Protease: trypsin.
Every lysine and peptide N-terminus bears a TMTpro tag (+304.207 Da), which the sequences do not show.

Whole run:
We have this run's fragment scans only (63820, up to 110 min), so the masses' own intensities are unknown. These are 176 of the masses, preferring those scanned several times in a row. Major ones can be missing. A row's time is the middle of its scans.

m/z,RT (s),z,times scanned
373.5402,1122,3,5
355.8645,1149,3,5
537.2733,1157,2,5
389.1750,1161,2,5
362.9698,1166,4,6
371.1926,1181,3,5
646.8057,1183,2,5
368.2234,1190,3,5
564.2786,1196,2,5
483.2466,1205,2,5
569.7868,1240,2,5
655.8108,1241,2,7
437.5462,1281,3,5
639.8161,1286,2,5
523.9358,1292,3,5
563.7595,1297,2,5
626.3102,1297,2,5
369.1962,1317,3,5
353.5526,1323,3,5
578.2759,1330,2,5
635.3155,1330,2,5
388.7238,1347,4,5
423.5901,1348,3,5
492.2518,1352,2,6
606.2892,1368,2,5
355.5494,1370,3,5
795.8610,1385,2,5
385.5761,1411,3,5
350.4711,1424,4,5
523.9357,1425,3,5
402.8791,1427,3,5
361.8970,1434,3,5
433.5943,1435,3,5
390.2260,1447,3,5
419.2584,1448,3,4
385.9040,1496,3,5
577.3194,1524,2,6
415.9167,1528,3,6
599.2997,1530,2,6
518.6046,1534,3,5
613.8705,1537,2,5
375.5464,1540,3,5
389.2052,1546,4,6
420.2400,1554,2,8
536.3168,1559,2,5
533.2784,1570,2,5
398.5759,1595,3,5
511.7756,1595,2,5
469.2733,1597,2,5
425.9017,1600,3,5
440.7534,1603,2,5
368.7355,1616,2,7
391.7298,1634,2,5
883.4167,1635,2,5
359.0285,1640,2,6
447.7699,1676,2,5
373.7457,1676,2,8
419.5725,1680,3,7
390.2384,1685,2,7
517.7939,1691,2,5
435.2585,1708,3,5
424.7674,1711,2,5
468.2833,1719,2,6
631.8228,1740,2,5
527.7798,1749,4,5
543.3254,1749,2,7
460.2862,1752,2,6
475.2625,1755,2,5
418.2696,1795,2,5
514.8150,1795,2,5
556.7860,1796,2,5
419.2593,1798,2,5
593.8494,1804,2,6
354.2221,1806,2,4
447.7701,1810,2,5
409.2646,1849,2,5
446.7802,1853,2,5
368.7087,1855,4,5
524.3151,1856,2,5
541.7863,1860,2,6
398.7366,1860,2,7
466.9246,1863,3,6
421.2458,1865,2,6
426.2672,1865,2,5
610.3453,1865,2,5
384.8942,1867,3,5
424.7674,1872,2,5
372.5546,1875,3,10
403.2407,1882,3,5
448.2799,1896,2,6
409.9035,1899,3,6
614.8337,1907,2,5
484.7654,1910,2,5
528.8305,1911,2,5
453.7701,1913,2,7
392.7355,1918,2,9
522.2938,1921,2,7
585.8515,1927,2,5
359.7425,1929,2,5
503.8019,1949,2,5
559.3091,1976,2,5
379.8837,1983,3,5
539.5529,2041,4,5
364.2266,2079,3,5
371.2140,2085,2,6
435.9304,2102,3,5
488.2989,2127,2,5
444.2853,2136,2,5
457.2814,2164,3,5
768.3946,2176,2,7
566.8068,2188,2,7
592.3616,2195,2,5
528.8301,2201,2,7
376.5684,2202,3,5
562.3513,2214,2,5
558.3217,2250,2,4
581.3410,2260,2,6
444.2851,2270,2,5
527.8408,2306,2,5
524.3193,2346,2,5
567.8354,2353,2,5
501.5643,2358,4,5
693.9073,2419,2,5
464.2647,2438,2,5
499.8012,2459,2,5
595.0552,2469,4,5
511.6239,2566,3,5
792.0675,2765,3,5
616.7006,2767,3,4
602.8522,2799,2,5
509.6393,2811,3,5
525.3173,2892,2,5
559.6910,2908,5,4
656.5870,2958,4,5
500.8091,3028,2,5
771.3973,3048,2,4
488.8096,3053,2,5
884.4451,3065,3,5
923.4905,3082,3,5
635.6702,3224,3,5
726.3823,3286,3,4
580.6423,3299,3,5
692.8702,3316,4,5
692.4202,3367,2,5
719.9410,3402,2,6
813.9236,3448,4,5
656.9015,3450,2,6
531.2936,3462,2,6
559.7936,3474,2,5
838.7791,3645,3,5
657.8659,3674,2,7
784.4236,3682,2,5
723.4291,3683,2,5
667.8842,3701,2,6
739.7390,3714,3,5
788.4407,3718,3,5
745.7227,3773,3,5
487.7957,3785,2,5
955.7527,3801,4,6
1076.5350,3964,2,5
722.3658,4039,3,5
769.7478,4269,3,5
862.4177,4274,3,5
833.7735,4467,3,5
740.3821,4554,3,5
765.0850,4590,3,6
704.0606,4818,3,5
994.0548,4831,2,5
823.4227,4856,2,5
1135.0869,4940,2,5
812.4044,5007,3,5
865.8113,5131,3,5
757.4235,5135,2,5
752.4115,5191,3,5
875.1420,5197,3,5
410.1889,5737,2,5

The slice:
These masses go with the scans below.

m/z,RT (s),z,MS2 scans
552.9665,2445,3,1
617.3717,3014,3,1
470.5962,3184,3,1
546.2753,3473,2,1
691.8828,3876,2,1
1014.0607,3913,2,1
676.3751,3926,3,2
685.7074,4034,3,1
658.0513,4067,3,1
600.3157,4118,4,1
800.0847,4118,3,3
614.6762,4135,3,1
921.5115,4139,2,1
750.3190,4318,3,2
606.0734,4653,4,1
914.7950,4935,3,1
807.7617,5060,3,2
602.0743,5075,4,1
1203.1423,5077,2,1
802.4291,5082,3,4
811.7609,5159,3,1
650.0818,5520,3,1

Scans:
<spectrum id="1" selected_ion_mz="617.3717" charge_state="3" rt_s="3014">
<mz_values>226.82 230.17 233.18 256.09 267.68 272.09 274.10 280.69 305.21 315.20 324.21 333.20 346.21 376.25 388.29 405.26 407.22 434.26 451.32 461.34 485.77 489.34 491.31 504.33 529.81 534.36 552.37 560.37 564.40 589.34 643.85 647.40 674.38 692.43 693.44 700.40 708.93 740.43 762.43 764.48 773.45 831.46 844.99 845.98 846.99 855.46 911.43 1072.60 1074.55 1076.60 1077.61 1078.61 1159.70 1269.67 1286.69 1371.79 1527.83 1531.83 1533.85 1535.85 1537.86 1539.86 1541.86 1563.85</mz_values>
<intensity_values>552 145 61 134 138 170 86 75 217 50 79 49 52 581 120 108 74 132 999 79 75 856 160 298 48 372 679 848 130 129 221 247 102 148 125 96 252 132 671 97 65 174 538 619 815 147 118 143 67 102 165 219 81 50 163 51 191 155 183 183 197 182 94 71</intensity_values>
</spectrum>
Assignments: 305.21 [whole tag], 346.21 [b3++], 434.26 [b1+], 451.32 [y1+], 485.77 [b6-NH3++], 564.40 [y2+], 643.85 [b9++], 674.38 [b3-NH3+], 693.44 [y3+], 700.40 [b10++], 708.93 [y10++], 764.48 [y4+], 1159.70 [y8+], 1269.67 [b9-NH3+], 1286.69 [b9+]
Proposed peptide: ETRPQAVAELK
Chance of being right: 0.99

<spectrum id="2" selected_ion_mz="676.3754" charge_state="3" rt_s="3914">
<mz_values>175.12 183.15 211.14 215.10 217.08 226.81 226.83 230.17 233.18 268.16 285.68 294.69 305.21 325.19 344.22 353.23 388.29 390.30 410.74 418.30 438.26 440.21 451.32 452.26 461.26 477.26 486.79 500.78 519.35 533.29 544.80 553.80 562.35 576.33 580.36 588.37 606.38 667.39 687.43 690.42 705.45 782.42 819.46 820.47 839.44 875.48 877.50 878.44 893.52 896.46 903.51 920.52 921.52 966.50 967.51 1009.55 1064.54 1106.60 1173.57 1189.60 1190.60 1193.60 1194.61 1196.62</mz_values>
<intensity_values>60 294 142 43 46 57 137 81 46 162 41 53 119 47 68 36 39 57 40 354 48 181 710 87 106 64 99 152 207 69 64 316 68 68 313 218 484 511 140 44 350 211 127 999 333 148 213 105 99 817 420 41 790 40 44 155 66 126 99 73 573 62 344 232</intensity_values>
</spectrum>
Assignments: 183.15 [internal PL-CO], 211.14 [internal PL], 215.10 [internal VD], 217.08 [internal DT], 268.16 [internal PLG], 305.21 [whole tag], 325.19 [internal PLGG], 390.30 [a1+], 418.30 [b1+], 440.21 [internal PLGGD], 451.32 [y1+], 519.35 [b2+], 544.80 [y8-H2O++], 553.80 [y8++], 562.35 [y2-H2O+], 580.36 [y2+], 588.37 [b3-H2O+], 606.38 [b3+], 667.39 [y3+], 687.43 [b4-H2O+], 705.45 [b4+], 782.42 [y4+], 820.47 [b5+], 839.44 [y5+], 878.44 [y6-H2O+], 893.52 [a6+], 896.46 [y6+], 903.51 [b6-H2O+], 921.52 [b6+], 1009.55 [y7+], 1106.60 [y8+]
Proposed peptide: ITSVDTPLGGDSEK
Chance of being right: 0.99

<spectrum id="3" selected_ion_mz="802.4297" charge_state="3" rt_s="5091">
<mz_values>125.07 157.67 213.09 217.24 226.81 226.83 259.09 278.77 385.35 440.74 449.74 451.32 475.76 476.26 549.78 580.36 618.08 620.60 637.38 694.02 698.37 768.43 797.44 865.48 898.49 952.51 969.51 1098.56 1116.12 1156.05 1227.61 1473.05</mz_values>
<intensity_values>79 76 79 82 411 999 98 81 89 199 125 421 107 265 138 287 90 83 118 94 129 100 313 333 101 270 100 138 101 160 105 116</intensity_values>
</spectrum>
Assignments: 451.32 [y1+], 637.38 [y3+], 698.37 [b3+], 768.43 [y4+], 797.44 [b4+], 865.48 [y5+], 898.49 [b5+], 952.51 [y6+], 969.51 [b6+], 1098.56 [b7+], 1227.61 [b8+]
Proposed peptide: YETVTAEELLSPMADK
Chance of being right: 0.99

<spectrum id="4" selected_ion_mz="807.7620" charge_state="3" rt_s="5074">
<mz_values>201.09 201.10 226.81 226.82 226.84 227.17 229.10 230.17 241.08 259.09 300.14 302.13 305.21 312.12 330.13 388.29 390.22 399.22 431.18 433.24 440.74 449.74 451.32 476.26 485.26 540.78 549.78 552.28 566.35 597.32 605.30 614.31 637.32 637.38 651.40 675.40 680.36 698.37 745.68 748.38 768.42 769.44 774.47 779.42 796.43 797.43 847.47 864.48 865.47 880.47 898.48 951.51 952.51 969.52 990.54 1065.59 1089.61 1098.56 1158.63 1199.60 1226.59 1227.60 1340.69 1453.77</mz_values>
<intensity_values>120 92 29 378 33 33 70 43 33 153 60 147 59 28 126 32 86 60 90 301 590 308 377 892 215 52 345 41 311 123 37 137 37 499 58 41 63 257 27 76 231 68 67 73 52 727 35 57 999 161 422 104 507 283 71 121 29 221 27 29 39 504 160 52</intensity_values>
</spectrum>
Against scan 3, the neutral mass is about 16.00 Da heavier. Shared peaks include scan 3's b3+, b4+, b5+, b6+, b7+, b8+, y1+ and y3+.
Assignments: 302.13 [internal TAE], 305.21 [whole tag], 312.12 [internal AEE-H2O], 330.13 [internal AEE], 431.18 [internal TAEE], 451.32 [y1+], 485.26 [internal EELL], 566.35 [y2+], 597.32 [b2+], 637.38 [y3+], 680.36 [b3-H2O+], 698.37 [b3+], 769.44 [a4+], 779.42 [b4-H2O+], 797.43 [b4+], 880.47 [b5-H2O+], 898.48 [b5+], 951.51 [b6-H2O+], 969.52 [b6+], 1098.56 [b7+], 1199.60 [a8+], 1227.60 [b8+], 1340.69 [b9+], 1453.77 [b10+]
Proposed peptide: YETVTAEELLSPM[Oxidation]ADK
Chance of being right: 0.98

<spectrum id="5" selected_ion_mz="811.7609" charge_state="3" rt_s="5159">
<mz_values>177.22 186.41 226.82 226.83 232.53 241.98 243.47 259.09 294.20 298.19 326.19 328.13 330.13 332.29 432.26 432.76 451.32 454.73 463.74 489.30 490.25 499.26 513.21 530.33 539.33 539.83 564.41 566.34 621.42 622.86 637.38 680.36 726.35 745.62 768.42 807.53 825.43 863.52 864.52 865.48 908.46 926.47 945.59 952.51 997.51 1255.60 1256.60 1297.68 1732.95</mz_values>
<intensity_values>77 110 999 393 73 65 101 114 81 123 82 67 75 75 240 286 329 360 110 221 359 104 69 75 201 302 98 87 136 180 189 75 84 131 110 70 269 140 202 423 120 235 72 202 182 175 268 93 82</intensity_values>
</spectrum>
Compared with scan 3, this peptide measures about 27.99 Da heavier. Shared peaks include that scan's y1+, y3+, y4+, y5+ and y6+. Shifted by that mass: scan 3's b3+ to 726.35, b4+ to 825.43, b5+ to 926.47, b6+ to 997.51, b8+ to 1255.60.
Assignments: 330.13 [internal AEE], 451.32 [y1+], 566.34 [y2+], 637.38 [y3+], 726.35 [b3+], 768.42 [y4+], 825.43 [b4+], 865.48 [y5+], 908.46 [b5-H2O+], 926.47 [b5+], 952.51 [y6+], 997.51 [b6+], 1255.60 [b8+], 1256.60 [b8+ M+1]
Proposed peptide: YET[Formyl]VTAEELLSPMADK
Chance of being right: 0.85
Not ruled out: other - 0.15

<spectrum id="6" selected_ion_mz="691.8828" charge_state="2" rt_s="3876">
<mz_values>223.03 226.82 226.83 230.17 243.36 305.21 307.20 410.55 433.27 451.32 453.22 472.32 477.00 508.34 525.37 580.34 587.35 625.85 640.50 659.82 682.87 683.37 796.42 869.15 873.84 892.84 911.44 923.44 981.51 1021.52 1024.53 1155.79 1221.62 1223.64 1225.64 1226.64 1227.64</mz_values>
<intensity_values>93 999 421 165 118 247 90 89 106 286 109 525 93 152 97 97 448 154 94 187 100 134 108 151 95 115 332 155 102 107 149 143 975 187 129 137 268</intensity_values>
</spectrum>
Assignments: 305.21 [whole tag], 433.27 [b1+], 472.32 [y4+], 580.34 [b2+], 587.35 [y5+], 682.87 [precursor-H2O++], 683.37 [precursor-NH3++], 796.42 [b4+], 911.44 [b5+], 1024.53 [b6+]
Proposed peptide: QFTDDLIAR
Chance of being right: 0.99

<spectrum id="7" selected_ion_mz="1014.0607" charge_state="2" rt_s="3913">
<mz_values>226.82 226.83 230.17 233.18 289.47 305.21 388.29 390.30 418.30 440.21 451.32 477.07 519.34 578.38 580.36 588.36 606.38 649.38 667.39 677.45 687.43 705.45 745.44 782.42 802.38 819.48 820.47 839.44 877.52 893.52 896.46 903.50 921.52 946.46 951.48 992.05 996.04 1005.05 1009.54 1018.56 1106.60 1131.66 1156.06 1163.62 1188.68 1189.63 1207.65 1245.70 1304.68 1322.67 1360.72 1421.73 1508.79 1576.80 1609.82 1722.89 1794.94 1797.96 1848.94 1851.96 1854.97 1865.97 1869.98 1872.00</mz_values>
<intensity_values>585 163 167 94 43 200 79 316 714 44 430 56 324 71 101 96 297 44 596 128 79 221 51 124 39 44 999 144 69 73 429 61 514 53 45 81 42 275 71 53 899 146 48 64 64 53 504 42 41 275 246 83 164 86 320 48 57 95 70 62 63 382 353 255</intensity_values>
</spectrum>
Same neutral mass as scan 2, in a different charge state and at about the same time. Shared peaks include scan 2's y1+, y2+, y3+, y4+, y5+, y6+, y7+ and y8+.
Assignments: 305.21 [whole tag], 390.30 [a1+], 418.30 [b1+], 440.21 [internal PLGGD], 451.32 [y1+], 519.34 [b2+], 578.38 [a3+], 580.36 [y2+], 588.36 [b3-H2O+], 606.38 [b3+], 649.38 [y3-H2O+], 667.39 [y3+], 677.45 [a4+], 687.43 [b4-H2O+], 705.45 [b4+], 782.42 [y4+], 820.47 [b5+], 839.44 [y5+], 893.52 [a6+], 896.46 [y6+], 903.50 [b6-H2O+], 921.52 [b6+], 1005.05 [precursor-H2O++], 1009.54 [y7+], 1018.56 [b7+], 1106.60 [y8+], 1131.66 [b8+], 1188.68 [b9+], 1189.63 [y9-H2O+], 1207.65 [y9+], 1245.70 [b10+], 1322.67 [y10+], 1360.72 [b11+], 1421.73 [y11+], 1508.79 [y12+], 1576.80 [b13+], 1609.82 [y13+]
Proposed peptide: ITSVDTPLGGDSEK
Chance of being right: 0.99

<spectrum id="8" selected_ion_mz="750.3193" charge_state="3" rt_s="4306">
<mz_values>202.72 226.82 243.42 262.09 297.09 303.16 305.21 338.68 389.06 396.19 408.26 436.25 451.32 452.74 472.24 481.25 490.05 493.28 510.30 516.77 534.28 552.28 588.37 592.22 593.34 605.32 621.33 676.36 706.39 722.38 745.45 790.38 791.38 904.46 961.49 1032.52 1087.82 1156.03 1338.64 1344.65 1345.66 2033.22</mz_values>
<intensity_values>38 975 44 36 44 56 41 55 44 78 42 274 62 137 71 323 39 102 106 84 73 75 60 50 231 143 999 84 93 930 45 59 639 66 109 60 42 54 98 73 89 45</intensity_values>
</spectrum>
Assignments: 297.09 [y2+], 305.21 [whole tag], 534.28 [b2+], 592.22 [y7-CH4SO+], 605.32 [b3+], 676.36 [b4+], 791.38 [b5+], 904.46 [b6+], 961.49 [b7+], 1032.52 [b8+]
Proposed peptide: NDAADLGAAGGMGGMGGMGGM[Oxidation]M
Chance of being right: 0.45
Not ruled out: NDAADLGAAGGMGGMGGMGGMM[Oxidation] - 0.20; NDAADLGAAGGM[Oxidation]GGMGGMGGMM - 0.10; NDAADLGAAGGMGGMGGM[Oxidation]GGMM - 0.10; other - 0.15

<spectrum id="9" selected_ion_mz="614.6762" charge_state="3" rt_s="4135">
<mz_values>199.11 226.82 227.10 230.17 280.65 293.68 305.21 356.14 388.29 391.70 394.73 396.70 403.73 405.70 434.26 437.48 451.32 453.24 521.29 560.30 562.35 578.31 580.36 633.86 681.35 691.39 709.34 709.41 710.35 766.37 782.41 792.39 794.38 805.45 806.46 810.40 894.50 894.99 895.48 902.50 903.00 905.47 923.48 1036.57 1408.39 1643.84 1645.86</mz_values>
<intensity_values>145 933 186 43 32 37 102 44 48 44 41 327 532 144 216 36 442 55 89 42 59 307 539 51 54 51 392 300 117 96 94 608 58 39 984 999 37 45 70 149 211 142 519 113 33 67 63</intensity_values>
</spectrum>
Assignments: 199.11 [internal PE-CO], 227.10 [internal PE], 305.21 [whole tag], 356.14 [internal PEE], 394.73 [y4-H2O++], 403.73 [y4++], 434.26 [b1+], 451.32 [y1+], 521.29 [b2+], 560.30 [b3-H2O+], 562.35 [y2-H2O+], 578.31 [b3+], 580.36 [y2+], 691.39 [y3-H2O+], 709.41 [y3+], 782.41 [a5+], 792.39 [b5-H2O+], 806.46 [y4+], 810.40 [b5+], 895.48 [a6+], 905.47 [b6-H2O+], 923.48 [b6+], 1036.57 [b7+]
Proposed peptide: ESGMTLLPEEK
Chance of being right: 0.99

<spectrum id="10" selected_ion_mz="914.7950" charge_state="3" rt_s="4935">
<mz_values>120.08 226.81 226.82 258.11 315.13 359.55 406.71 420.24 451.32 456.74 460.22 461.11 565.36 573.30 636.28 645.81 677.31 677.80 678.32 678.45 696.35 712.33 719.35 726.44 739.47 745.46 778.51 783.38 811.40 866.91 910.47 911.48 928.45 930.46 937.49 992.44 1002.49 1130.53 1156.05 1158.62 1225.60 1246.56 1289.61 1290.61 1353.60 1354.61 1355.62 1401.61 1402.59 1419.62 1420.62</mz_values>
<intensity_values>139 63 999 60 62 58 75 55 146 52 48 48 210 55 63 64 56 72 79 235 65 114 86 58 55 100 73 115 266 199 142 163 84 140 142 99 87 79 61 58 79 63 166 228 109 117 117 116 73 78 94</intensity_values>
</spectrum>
Assignments: 120.08 [imm. F], 420.24 [b1+], 451.32 [y1+], 565.36 [y2+], 678.45 [y3+], 696.35 [b3+], 783.38 [b4+], 930.46 [b5+], 1130.53 [b7+], 1401.61 [b10-H2O+], 1419.62 [b10+], 1420.62 [b10+ M+1]
Proposed peptide: DFESFAEDSSPAGSSFVLNK
Chance of being right: 0.90

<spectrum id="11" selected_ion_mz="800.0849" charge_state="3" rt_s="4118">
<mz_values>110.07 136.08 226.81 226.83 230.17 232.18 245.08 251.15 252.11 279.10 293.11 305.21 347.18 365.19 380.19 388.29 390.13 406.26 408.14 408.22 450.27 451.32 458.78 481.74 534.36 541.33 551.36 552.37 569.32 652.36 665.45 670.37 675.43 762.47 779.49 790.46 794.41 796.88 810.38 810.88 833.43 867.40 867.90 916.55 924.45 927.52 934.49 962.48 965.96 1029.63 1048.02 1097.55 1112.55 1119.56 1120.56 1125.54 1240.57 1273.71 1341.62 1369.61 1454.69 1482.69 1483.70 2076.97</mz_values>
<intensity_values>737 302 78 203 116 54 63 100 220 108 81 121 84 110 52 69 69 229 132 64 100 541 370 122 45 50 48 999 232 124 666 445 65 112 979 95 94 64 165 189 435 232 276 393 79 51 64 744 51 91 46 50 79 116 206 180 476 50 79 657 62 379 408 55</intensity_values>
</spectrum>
Assignments: 110.07 [imm. H], 136.08 [imm. Y], 245.08 [internal DE], 251.15 [internal LH], 252.11 [internal HN], 279.10 [internal YD], 293.11 [internal YE], 305.21 [whole tag], 365.19 [internal LHN], 380.19 [internal ELH], 390.13 [internal EYD-H2O], 406.26 [b1+], 408.14 [internal EYD], 450.27 [y5-NH3++], 451.32 [y1+], 458.78 [y5++], 534.36 [y2-H2O+], 541.33 [a2+], 552.37 [y2+], 569.32 [b2+], 652.36 [b3-H2O+], 665.45 [y3+], 670.37 [b3+], 762.47 [y4-NH3+], 779.49 [y4+], 794.41 [precursor-NH3+++], 810.38 [b10++], 810.88 [b10++ M+1], 833.43 [b4+], 867.40 [b11++], 867.90 [b11++ M+1], 916.55 [y5+], 934.49 [a5+], 962.48 [b5+], 965.96 [b13-NH3++], 1029.63 [y6+], 1097.55 [a6+], 1125.54 [b6+], 1240.57 [b7+], 1273.71 [y8+], 1341.62 [a8+], 1369.61 [b8+], 1454.69 [a9+], 1482.69 [b9+], 1483.70 [b9+ M+1]
Proposed peptide: TYTYEYDELHNLTK
Chance of being right: 0.99

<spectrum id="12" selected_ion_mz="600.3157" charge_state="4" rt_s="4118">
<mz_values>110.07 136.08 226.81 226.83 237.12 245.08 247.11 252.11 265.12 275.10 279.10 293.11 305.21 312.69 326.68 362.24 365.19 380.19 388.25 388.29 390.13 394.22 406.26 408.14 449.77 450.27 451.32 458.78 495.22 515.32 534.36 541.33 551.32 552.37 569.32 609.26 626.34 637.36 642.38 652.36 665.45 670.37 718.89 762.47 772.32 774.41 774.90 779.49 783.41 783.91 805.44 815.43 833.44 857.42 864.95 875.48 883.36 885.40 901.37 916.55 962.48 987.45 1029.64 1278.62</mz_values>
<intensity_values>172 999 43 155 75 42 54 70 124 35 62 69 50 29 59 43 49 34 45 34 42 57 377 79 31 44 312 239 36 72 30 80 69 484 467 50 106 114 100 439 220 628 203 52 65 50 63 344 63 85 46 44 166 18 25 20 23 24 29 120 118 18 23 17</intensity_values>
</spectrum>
The same neutral mass as scan 11, at another charge and at about the same time. The peaks in common include that scan's b5+, y1+, y2+, y3+, y4+, y5+, y5++ and y6+.
Assignments: 110.07 [imm. H], 136.08 [imm. Y], 237.12 [internal YT-CO], 245.08 [internal DE], 247.11 [internal YT-H2O], 252.11 [internal HN], 265.12 [internal YT], 275.10 [internal YE-H2O], 279.10 [internal YD], 293.11 [internal YE], 305.21 [whole tag], 365.19 [internal LHN], 380.19 [internal ELH], 390.13 [internal EYD-H2O], 406.26 [b1+], 408.14 [internal EYD], 449.77 [y5-H2O++], 450.27 [y5-NH3++], 451.32 [y1+], 458.78 [y5++], 495.22 [internal DELH], 515.32 [y6++], 534.36 [y2-H2O+], 541.33 [a2+], 551.32 [b2-H2O+], 552.37 [y2+], 569.32 [b2+], 637.36 [y8++], 642.38 [a3+], 652.36 [b3-H2O+], 665.45 [y3+], 670.37 [b3+], 718.89 [y9++], 762.47 [y4-NH3+], 774.41 [y10-H2O++], 774.90 [y10-NH3++], 779.49 [y4+], 783.41 [y10++], 783.91 [y10++ M+1], 805.44 [a4+], 815.43 [b4-H2O+], 833.44 [b4+], 864.95 [y11++], 916.55 [y5+], 962.48 [b5+], 1029.64 [y6+]
Proposed peptide: TYTYEYDELHNLTK
Chance of being right: 0.99

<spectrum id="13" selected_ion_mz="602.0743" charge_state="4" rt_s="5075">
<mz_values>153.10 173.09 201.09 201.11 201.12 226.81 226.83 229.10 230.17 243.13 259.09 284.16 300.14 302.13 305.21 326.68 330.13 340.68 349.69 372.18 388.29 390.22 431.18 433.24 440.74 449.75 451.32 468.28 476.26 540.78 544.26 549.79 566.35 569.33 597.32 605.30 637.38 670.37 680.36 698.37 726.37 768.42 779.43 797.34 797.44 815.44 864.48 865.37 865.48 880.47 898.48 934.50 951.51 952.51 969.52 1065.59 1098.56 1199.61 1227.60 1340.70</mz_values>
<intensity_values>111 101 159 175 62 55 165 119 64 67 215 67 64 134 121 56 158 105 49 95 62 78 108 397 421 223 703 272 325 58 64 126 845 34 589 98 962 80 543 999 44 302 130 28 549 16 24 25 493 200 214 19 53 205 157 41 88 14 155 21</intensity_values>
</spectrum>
Same neutral mass as scan 3, at another charge and at about the same time. Recurring here: that scan's b6+, b7+, b8+, y1+, y3+, y4+, y5+ and y6+.
Assignments: 173.09 [internal TA], 201.09 [internal AE], 201.11 [internal PM-CO], 201.12 [internal TV], 229.10 [internal PM], 243.13 [internal EL], 259.09 [internal EE], 300.14 [internal PMA], 302.13 [internal TAE], 305.21 [whole tag], 330.13 [internal AEE], 372.18 [internal EEL], 431.18 [internal TAEE], 433.24 [y5++], 451.32 [y1+], 468.28 [b1+], 566.35 [y2+], 569.33 [a2+], 597.32 [b2+], 637.38 [y3+], 670.37 [a3+], 680.36 [b3-H2O+], 698.37 [b3+], 768.42 [y4+], 779.43 [b4-H2O+], 797.44 [b4+], 865.48 [y5+], 880.47 [b5-H2O+], 898.48 [b5+], 934.50 [y6-H2O+], 951.51 [b6-H2O+], 952.51 [y6+], 969.52 [b6+], 1065.59 [y7+], 1098.56 [b7+], 1199.61 [a8+], 1227.60 [b8+], 1340.70 [b9+]
Proposed peptide: YETVTAEELLSPMADK
Chance of being right: 0.99

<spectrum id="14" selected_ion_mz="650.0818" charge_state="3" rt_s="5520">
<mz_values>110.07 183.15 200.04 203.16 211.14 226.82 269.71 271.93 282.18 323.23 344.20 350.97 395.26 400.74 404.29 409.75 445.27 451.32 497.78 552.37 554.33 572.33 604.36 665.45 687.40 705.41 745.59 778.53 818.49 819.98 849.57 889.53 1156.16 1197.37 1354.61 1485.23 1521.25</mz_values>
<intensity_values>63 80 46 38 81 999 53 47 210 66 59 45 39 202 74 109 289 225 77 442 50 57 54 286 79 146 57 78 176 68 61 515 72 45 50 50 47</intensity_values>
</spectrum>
Assignments: 183.15 [internal PL-CO], 211.14 [internal PL], 282.18 [internal LAP], 395.26 [internal LAPL], 404.29 [b1+], 451.32 [y1+], 552.37 [y2+], 604.36 [b3+], 665.45 [y3+], 687.40 [b4-H2O+], 705.41 [b4+], 778.53 [y4+], 818.49 [b5+], 849.57 [y5+], 889.53 [b6+]
Proposed peptide: VEATLAPLALLTK
Chance of being right: 0.99

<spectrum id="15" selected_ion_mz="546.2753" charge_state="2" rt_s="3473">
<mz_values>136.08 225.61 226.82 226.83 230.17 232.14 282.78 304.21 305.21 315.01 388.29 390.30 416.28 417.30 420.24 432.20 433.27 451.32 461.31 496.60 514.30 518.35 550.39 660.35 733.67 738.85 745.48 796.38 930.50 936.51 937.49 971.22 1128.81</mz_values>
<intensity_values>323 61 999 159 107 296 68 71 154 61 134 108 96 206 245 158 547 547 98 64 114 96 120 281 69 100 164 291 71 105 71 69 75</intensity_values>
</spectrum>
Assignments: -
Proposed peptide: not identified

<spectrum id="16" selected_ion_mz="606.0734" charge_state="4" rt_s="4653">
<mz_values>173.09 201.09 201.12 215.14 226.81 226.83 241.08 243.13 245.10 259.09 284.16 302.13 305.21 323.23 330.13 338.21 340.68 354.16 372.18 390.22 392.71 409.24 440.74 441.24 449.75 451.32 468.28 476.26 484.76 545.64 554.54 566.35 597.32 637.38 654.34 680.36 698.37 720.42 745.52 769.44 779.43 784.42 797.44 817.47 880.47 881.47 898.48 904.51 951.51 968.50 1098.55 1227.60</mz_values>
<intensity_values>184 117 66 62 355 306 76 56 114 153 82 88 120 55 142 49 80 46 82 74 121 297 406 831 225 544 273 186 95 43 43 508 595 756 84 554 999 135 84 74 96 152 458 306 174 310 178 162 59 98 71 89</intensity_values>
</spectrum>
Same neutral mass as scan 4, at another charge, but 7 min earlier. Shared peaks include that scan's b3+, b4+, b5+, b7+, b8+, y1+, y2+ and y3+.
Assignments: 173.09 [internal TA], 201.09 [internal AE], 201.12 [internal TV], 215.14 [internal EL-CO], 241.08 [internal EE-H2O], 243.13 [internal EL], 245.10 [internal PM[Oxidation]], 259.09 [internal EE], 302.13 [internal TAE], 305.21 [whole tag], 330.13 [internal AEE], 354.16 [internal EEL-H2O], 372.18 [internal EEL], 392.71 [y4++], 409.24 [y5-CH4SO++], 441.24 [y5++], 451.32 [y1+], 468.28 [b1+], 484.76 [y6++], 566.35 [y2+], 597.32 [b2+], 637.38 [y3+], 680.36 [b3-H2O+], 698.37 [b3+], 720.42 [y4-CH4SO+], 769.44 [a4+], 779.43 [b4-H2O+], 784.42 [y4+], 797.44 [b4+], 817.47 [y5-CH4SO+], 880.47 [b5-H2O+], 881.47 [y5+], 898.48 [b5+], 904.51 [y6-CH4SO+], 951.51 [b6-H2O+], 968.50 [y6+], 1098.55 [b7+], 1227.60 [b8+]
Proposed peptide: YETVTAEELLSPM[Oxidation]ADK
Chance of being right: 0.99

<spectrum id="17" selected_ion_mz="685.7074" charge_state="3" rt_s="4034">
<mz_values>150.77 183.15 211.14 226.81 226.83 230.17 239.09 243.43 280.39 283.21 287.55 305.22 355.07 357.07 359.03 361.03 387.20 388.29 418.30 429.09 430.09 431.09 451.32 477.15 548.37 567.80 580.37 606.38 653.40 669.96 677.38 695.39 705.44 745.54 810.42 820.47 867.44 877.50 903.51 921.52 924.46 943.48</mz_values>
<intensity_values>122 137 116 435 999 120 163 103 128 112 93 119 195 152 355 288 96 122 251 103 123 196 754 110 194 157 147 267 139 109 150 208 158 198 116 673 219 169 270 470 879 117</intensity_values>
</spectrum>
Against scan 7, the neutral mass is about 27.99 Da heavier. Recurring here: that scan's b1+, b3+, b4+, b5+, b6+, y1+ and y2+. Shifted by that mass: scan 7's y3+ to 695.39, y4+ to 810.42, y5+ to 867.44, y6+ to 924.46.
Assignments: 183.15 [internal PL-CO], 211.14 [internal PL], 305.22 [whole tag], 418.30 [b1+], 451.32 [y1+], 567.80 [y8++], 580.37 [y2+], 606.38 [b3+], 677.38 [y3-H2O+], 695.39 [y3+], 705.44 [b4+], 810.42 [y4+], 820.47 [b5+], 867.44 [y5+], 903.51 [b6-H2O+], 921.52 [b6+], 924.46 [y6+]
Proposed peptide: ITSVDTPLGGDS[Formyl]EK
Chance of being right: 0.90

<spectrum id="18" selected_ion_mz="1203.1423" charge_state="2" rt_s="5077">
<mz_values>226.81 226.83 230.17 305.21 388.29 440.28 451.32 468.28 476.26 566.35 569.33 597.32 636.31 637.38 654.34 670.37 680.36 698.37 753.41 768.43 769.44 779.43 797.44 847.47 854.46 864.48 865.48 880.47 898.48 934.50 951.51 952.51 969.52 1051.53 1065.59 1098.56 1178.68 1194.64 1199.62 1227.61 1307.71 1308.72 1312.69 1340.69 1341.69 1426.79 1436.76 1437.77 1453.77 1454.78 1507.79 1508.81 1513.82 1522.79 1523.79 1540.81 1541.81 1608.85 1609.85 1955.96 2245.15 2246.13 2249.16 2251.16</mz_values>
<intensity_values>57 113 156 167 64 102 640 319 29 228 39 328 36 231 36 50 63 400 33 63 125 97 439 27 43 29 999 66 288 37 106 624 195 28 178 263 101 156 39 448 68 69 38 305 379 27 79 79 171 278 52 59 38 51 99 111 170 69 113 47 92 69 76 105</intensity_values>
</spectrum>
The same neutral mass as scan 13, in a different charge state and at about the same time. The peaks in common include scan 13's b9+, y1+, y2+, y3+, y4+, y5+, y6+ and y7+.
Assignments: 305.21 [whole tag], 440.28 [a1+], 451.32 [y1+], 468.28 [b1+], 566.35 [y2+], 569.33 [a2+], 597.32 [b2+], 637.38 [y3+], 670.37 [a3+], 680.36 [b3-H2O+], 698.37 [b3+], 768.43 [y4+], 769.44 [a4+], 779.43 [b4-H2O+], 797.44 [b4+], 847.47 [y5-H2O+], 854.46 [y13++], 865.48 [y5+], 880.47 [b5-H2O+], 898.48 [b5+], 934.50 [y6-H2O+], 951.51 [b6-H2O+], 952.51 [y6+], 969.52 [b6+], 1065.59 [y7+], 1098.56 [b7+], 1178.68 [y8+], 1194.64 [precursor-NH3++], 1199.62 [a8+], 1227.61 [b8+], 1307.71 [y9+], 1308.72 [y9+ M+1], 1312.69 [a9+], 1340.69 [b9+], 1341.69 [b9+ M+1], 1436.76 [y10+], 1437.77 [y10+ M+1], 1453.77 [b10+], 1454.78 [b10+ M+1], 1507.79 [y11+], 1508.81 [y11+ M+1], 1522.79 [b11-H2O+], 1540.81 [b11+], 1541.81 [b11+ M+1], 1608.85 [y12+], 1609.85 [y12+ M+1]
Proposed peptide: YETVTAEELLSPMADK
Chance of being right: 0.99

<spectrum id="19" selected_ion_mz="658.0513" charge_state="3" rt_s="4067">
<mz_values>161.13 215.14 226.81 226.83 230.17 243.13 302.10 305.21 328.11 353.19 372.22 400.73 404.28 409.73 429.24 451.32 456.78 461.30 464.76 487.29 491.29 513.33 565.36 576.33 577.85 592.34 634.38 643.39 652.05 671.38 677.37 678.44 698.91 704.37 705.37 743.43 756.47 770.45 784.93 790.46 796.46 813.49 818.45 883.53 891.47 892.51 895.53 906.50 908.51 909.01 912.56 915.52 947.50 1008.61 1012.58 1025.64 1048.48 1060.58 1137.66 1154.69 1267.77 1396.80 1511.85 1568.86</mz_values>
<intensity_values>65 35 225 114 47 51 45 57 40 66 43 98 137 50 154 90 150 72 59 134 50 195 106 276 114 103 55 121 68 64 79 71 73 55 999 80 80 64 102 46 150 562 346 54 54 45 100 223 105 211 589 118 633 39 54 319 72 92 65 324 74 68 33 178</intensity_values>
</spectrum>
Assignments: -
Proposed peptide: not identified

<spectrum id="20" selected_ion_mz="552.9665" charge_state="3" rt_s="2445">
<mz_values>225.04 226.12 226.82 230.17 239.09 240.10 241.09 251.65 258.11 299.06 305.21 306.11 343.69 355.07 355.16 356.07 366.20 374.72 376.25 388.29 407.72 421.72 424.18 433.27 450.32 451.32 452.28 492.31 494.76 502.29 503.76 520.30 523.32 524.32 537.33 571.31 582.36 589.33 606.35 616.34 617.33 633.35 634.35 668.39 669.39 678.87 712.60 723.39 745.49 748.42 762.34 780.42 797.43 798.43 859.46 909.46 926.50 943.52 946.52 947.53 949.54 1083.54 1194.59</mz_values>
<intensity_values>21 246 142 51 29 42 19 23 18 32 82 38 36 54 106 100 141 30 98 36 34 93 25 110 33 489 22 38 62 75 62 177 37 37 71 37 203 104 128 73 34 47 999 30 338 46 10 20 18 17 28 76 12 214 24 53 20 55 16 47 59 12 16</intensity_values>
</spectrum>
Assignments: 226.12 [internal PQ], 240.10 [internal QE-H2O], 258.11 [internal QE], 305.21 [whole tag], 355.16 [internal PQE], 376.25 [b1+], 433.27 [b2+], 451.32 [y1+], 492.31 [a3+], 502.29 [b3-H2O+], 503.76 [y6-NH3++], 520.30 [b3+], 582.36 [y2+], 606.35 [a4+], 616.34 [b4-H2O+], 617.33 [b4-NH3+], 634.35 [b4+], 669.39 [y3+], 780.42 [y4-H2O+], 798.43 [y4+], 859.46 [b6+], 909.46 [y5-NH3+], 926.50 [y5+]
Proposed peptide: AGSNPQESMK
Chance of being right: 0.99

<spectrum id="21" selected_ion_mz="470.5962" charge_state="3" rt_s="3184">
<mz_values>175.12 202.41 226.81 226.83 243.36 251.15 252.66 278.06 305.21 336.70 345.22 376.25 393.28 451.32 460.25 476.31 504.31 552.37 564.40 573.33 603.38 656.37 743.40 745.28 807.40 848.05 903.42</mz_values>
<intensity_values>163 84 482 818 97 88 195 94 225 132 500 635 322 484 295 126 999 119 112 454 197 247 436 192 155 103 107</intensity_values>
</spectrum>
Assignments: 175.12 [y1+], 305.21 [whole tag], 345.22 [y3+], 376.25 [b1+], 460.25 [y4+], 476.31 [a2+], 504.31 [b2+], 573.33 [y5+], 603.38 [b3+], 656.37 [y6-CH4SO+], 743.40 [y7-CH4SO+], 807.40 [y7+]
Proposed peptide: AQVSM[Oxidation]LDGIR
Chance of being right: 0.99

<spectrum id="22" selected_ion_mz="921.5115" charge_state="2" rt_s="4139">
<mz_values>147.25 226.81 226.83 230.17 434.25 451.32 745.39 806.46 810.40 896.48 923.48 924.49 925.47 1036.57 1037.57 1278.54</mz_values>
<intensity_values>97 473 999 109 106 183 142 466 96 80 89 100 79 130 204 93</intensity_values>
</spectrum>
Same neutral mass as scan 9, at another charge and at about the same time. Shared peaks include scan 9's b1+, b5+, b6+, b7+, y1+ and y4+.
Assignments: 434.25 [b1+], 451.32 [y1+], 806.46 [y4+], 810.40 [b5+], 923.48 [b6+], 924.49 [b6+ M+1], 1036.57 [b7+]
Proposed peptide: ESGMTLLPEEK
Chance of being right: 0.99

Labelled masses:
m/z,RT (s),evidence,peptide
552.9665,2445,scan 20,AGSNPQESMK
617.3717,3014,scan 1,ETRPQAVAELK
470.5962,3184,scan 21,AQVSM[Oxidation]LDGIR
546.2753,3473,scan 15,unknown
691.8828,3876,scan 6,QFTDDLIAR
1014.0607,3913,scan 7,ITSVDTPLGGDSEK
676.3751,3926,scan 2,ITSVDTPLGGDSEK
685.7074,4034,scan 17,ITSVDTPLGGDS[Formyl]EK
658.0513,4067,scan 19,unknown
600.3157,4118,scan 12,TYTYEYDELHNLTK
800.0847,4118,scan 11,TYTYEYDELHNLTK
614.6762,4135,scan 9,ESGMTLLPEEK
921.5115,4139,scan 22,ESGMTLLPEEK
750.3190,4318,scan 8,NDAADLGAAGGMGGMGGMGGM[Oxidation]M (only a guess)
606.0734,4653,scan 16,YETVTAEELLSPM[Oxidation]ADK
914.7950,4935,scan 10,DFESFAEDSSPAGSSFVLNK
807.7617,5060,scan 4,YETVTAEELLSPM[Oxidation]ADK
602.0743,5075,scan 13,YETVTAEELLSPMADK
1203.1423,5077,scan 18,YETVTAEELLSPMADK
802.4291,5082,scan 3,YETVTAEELLSPMADK
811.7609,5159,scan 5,YET[Formyl]VTAEELLSPMADK
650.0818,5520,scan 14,VEATLAPLALLTK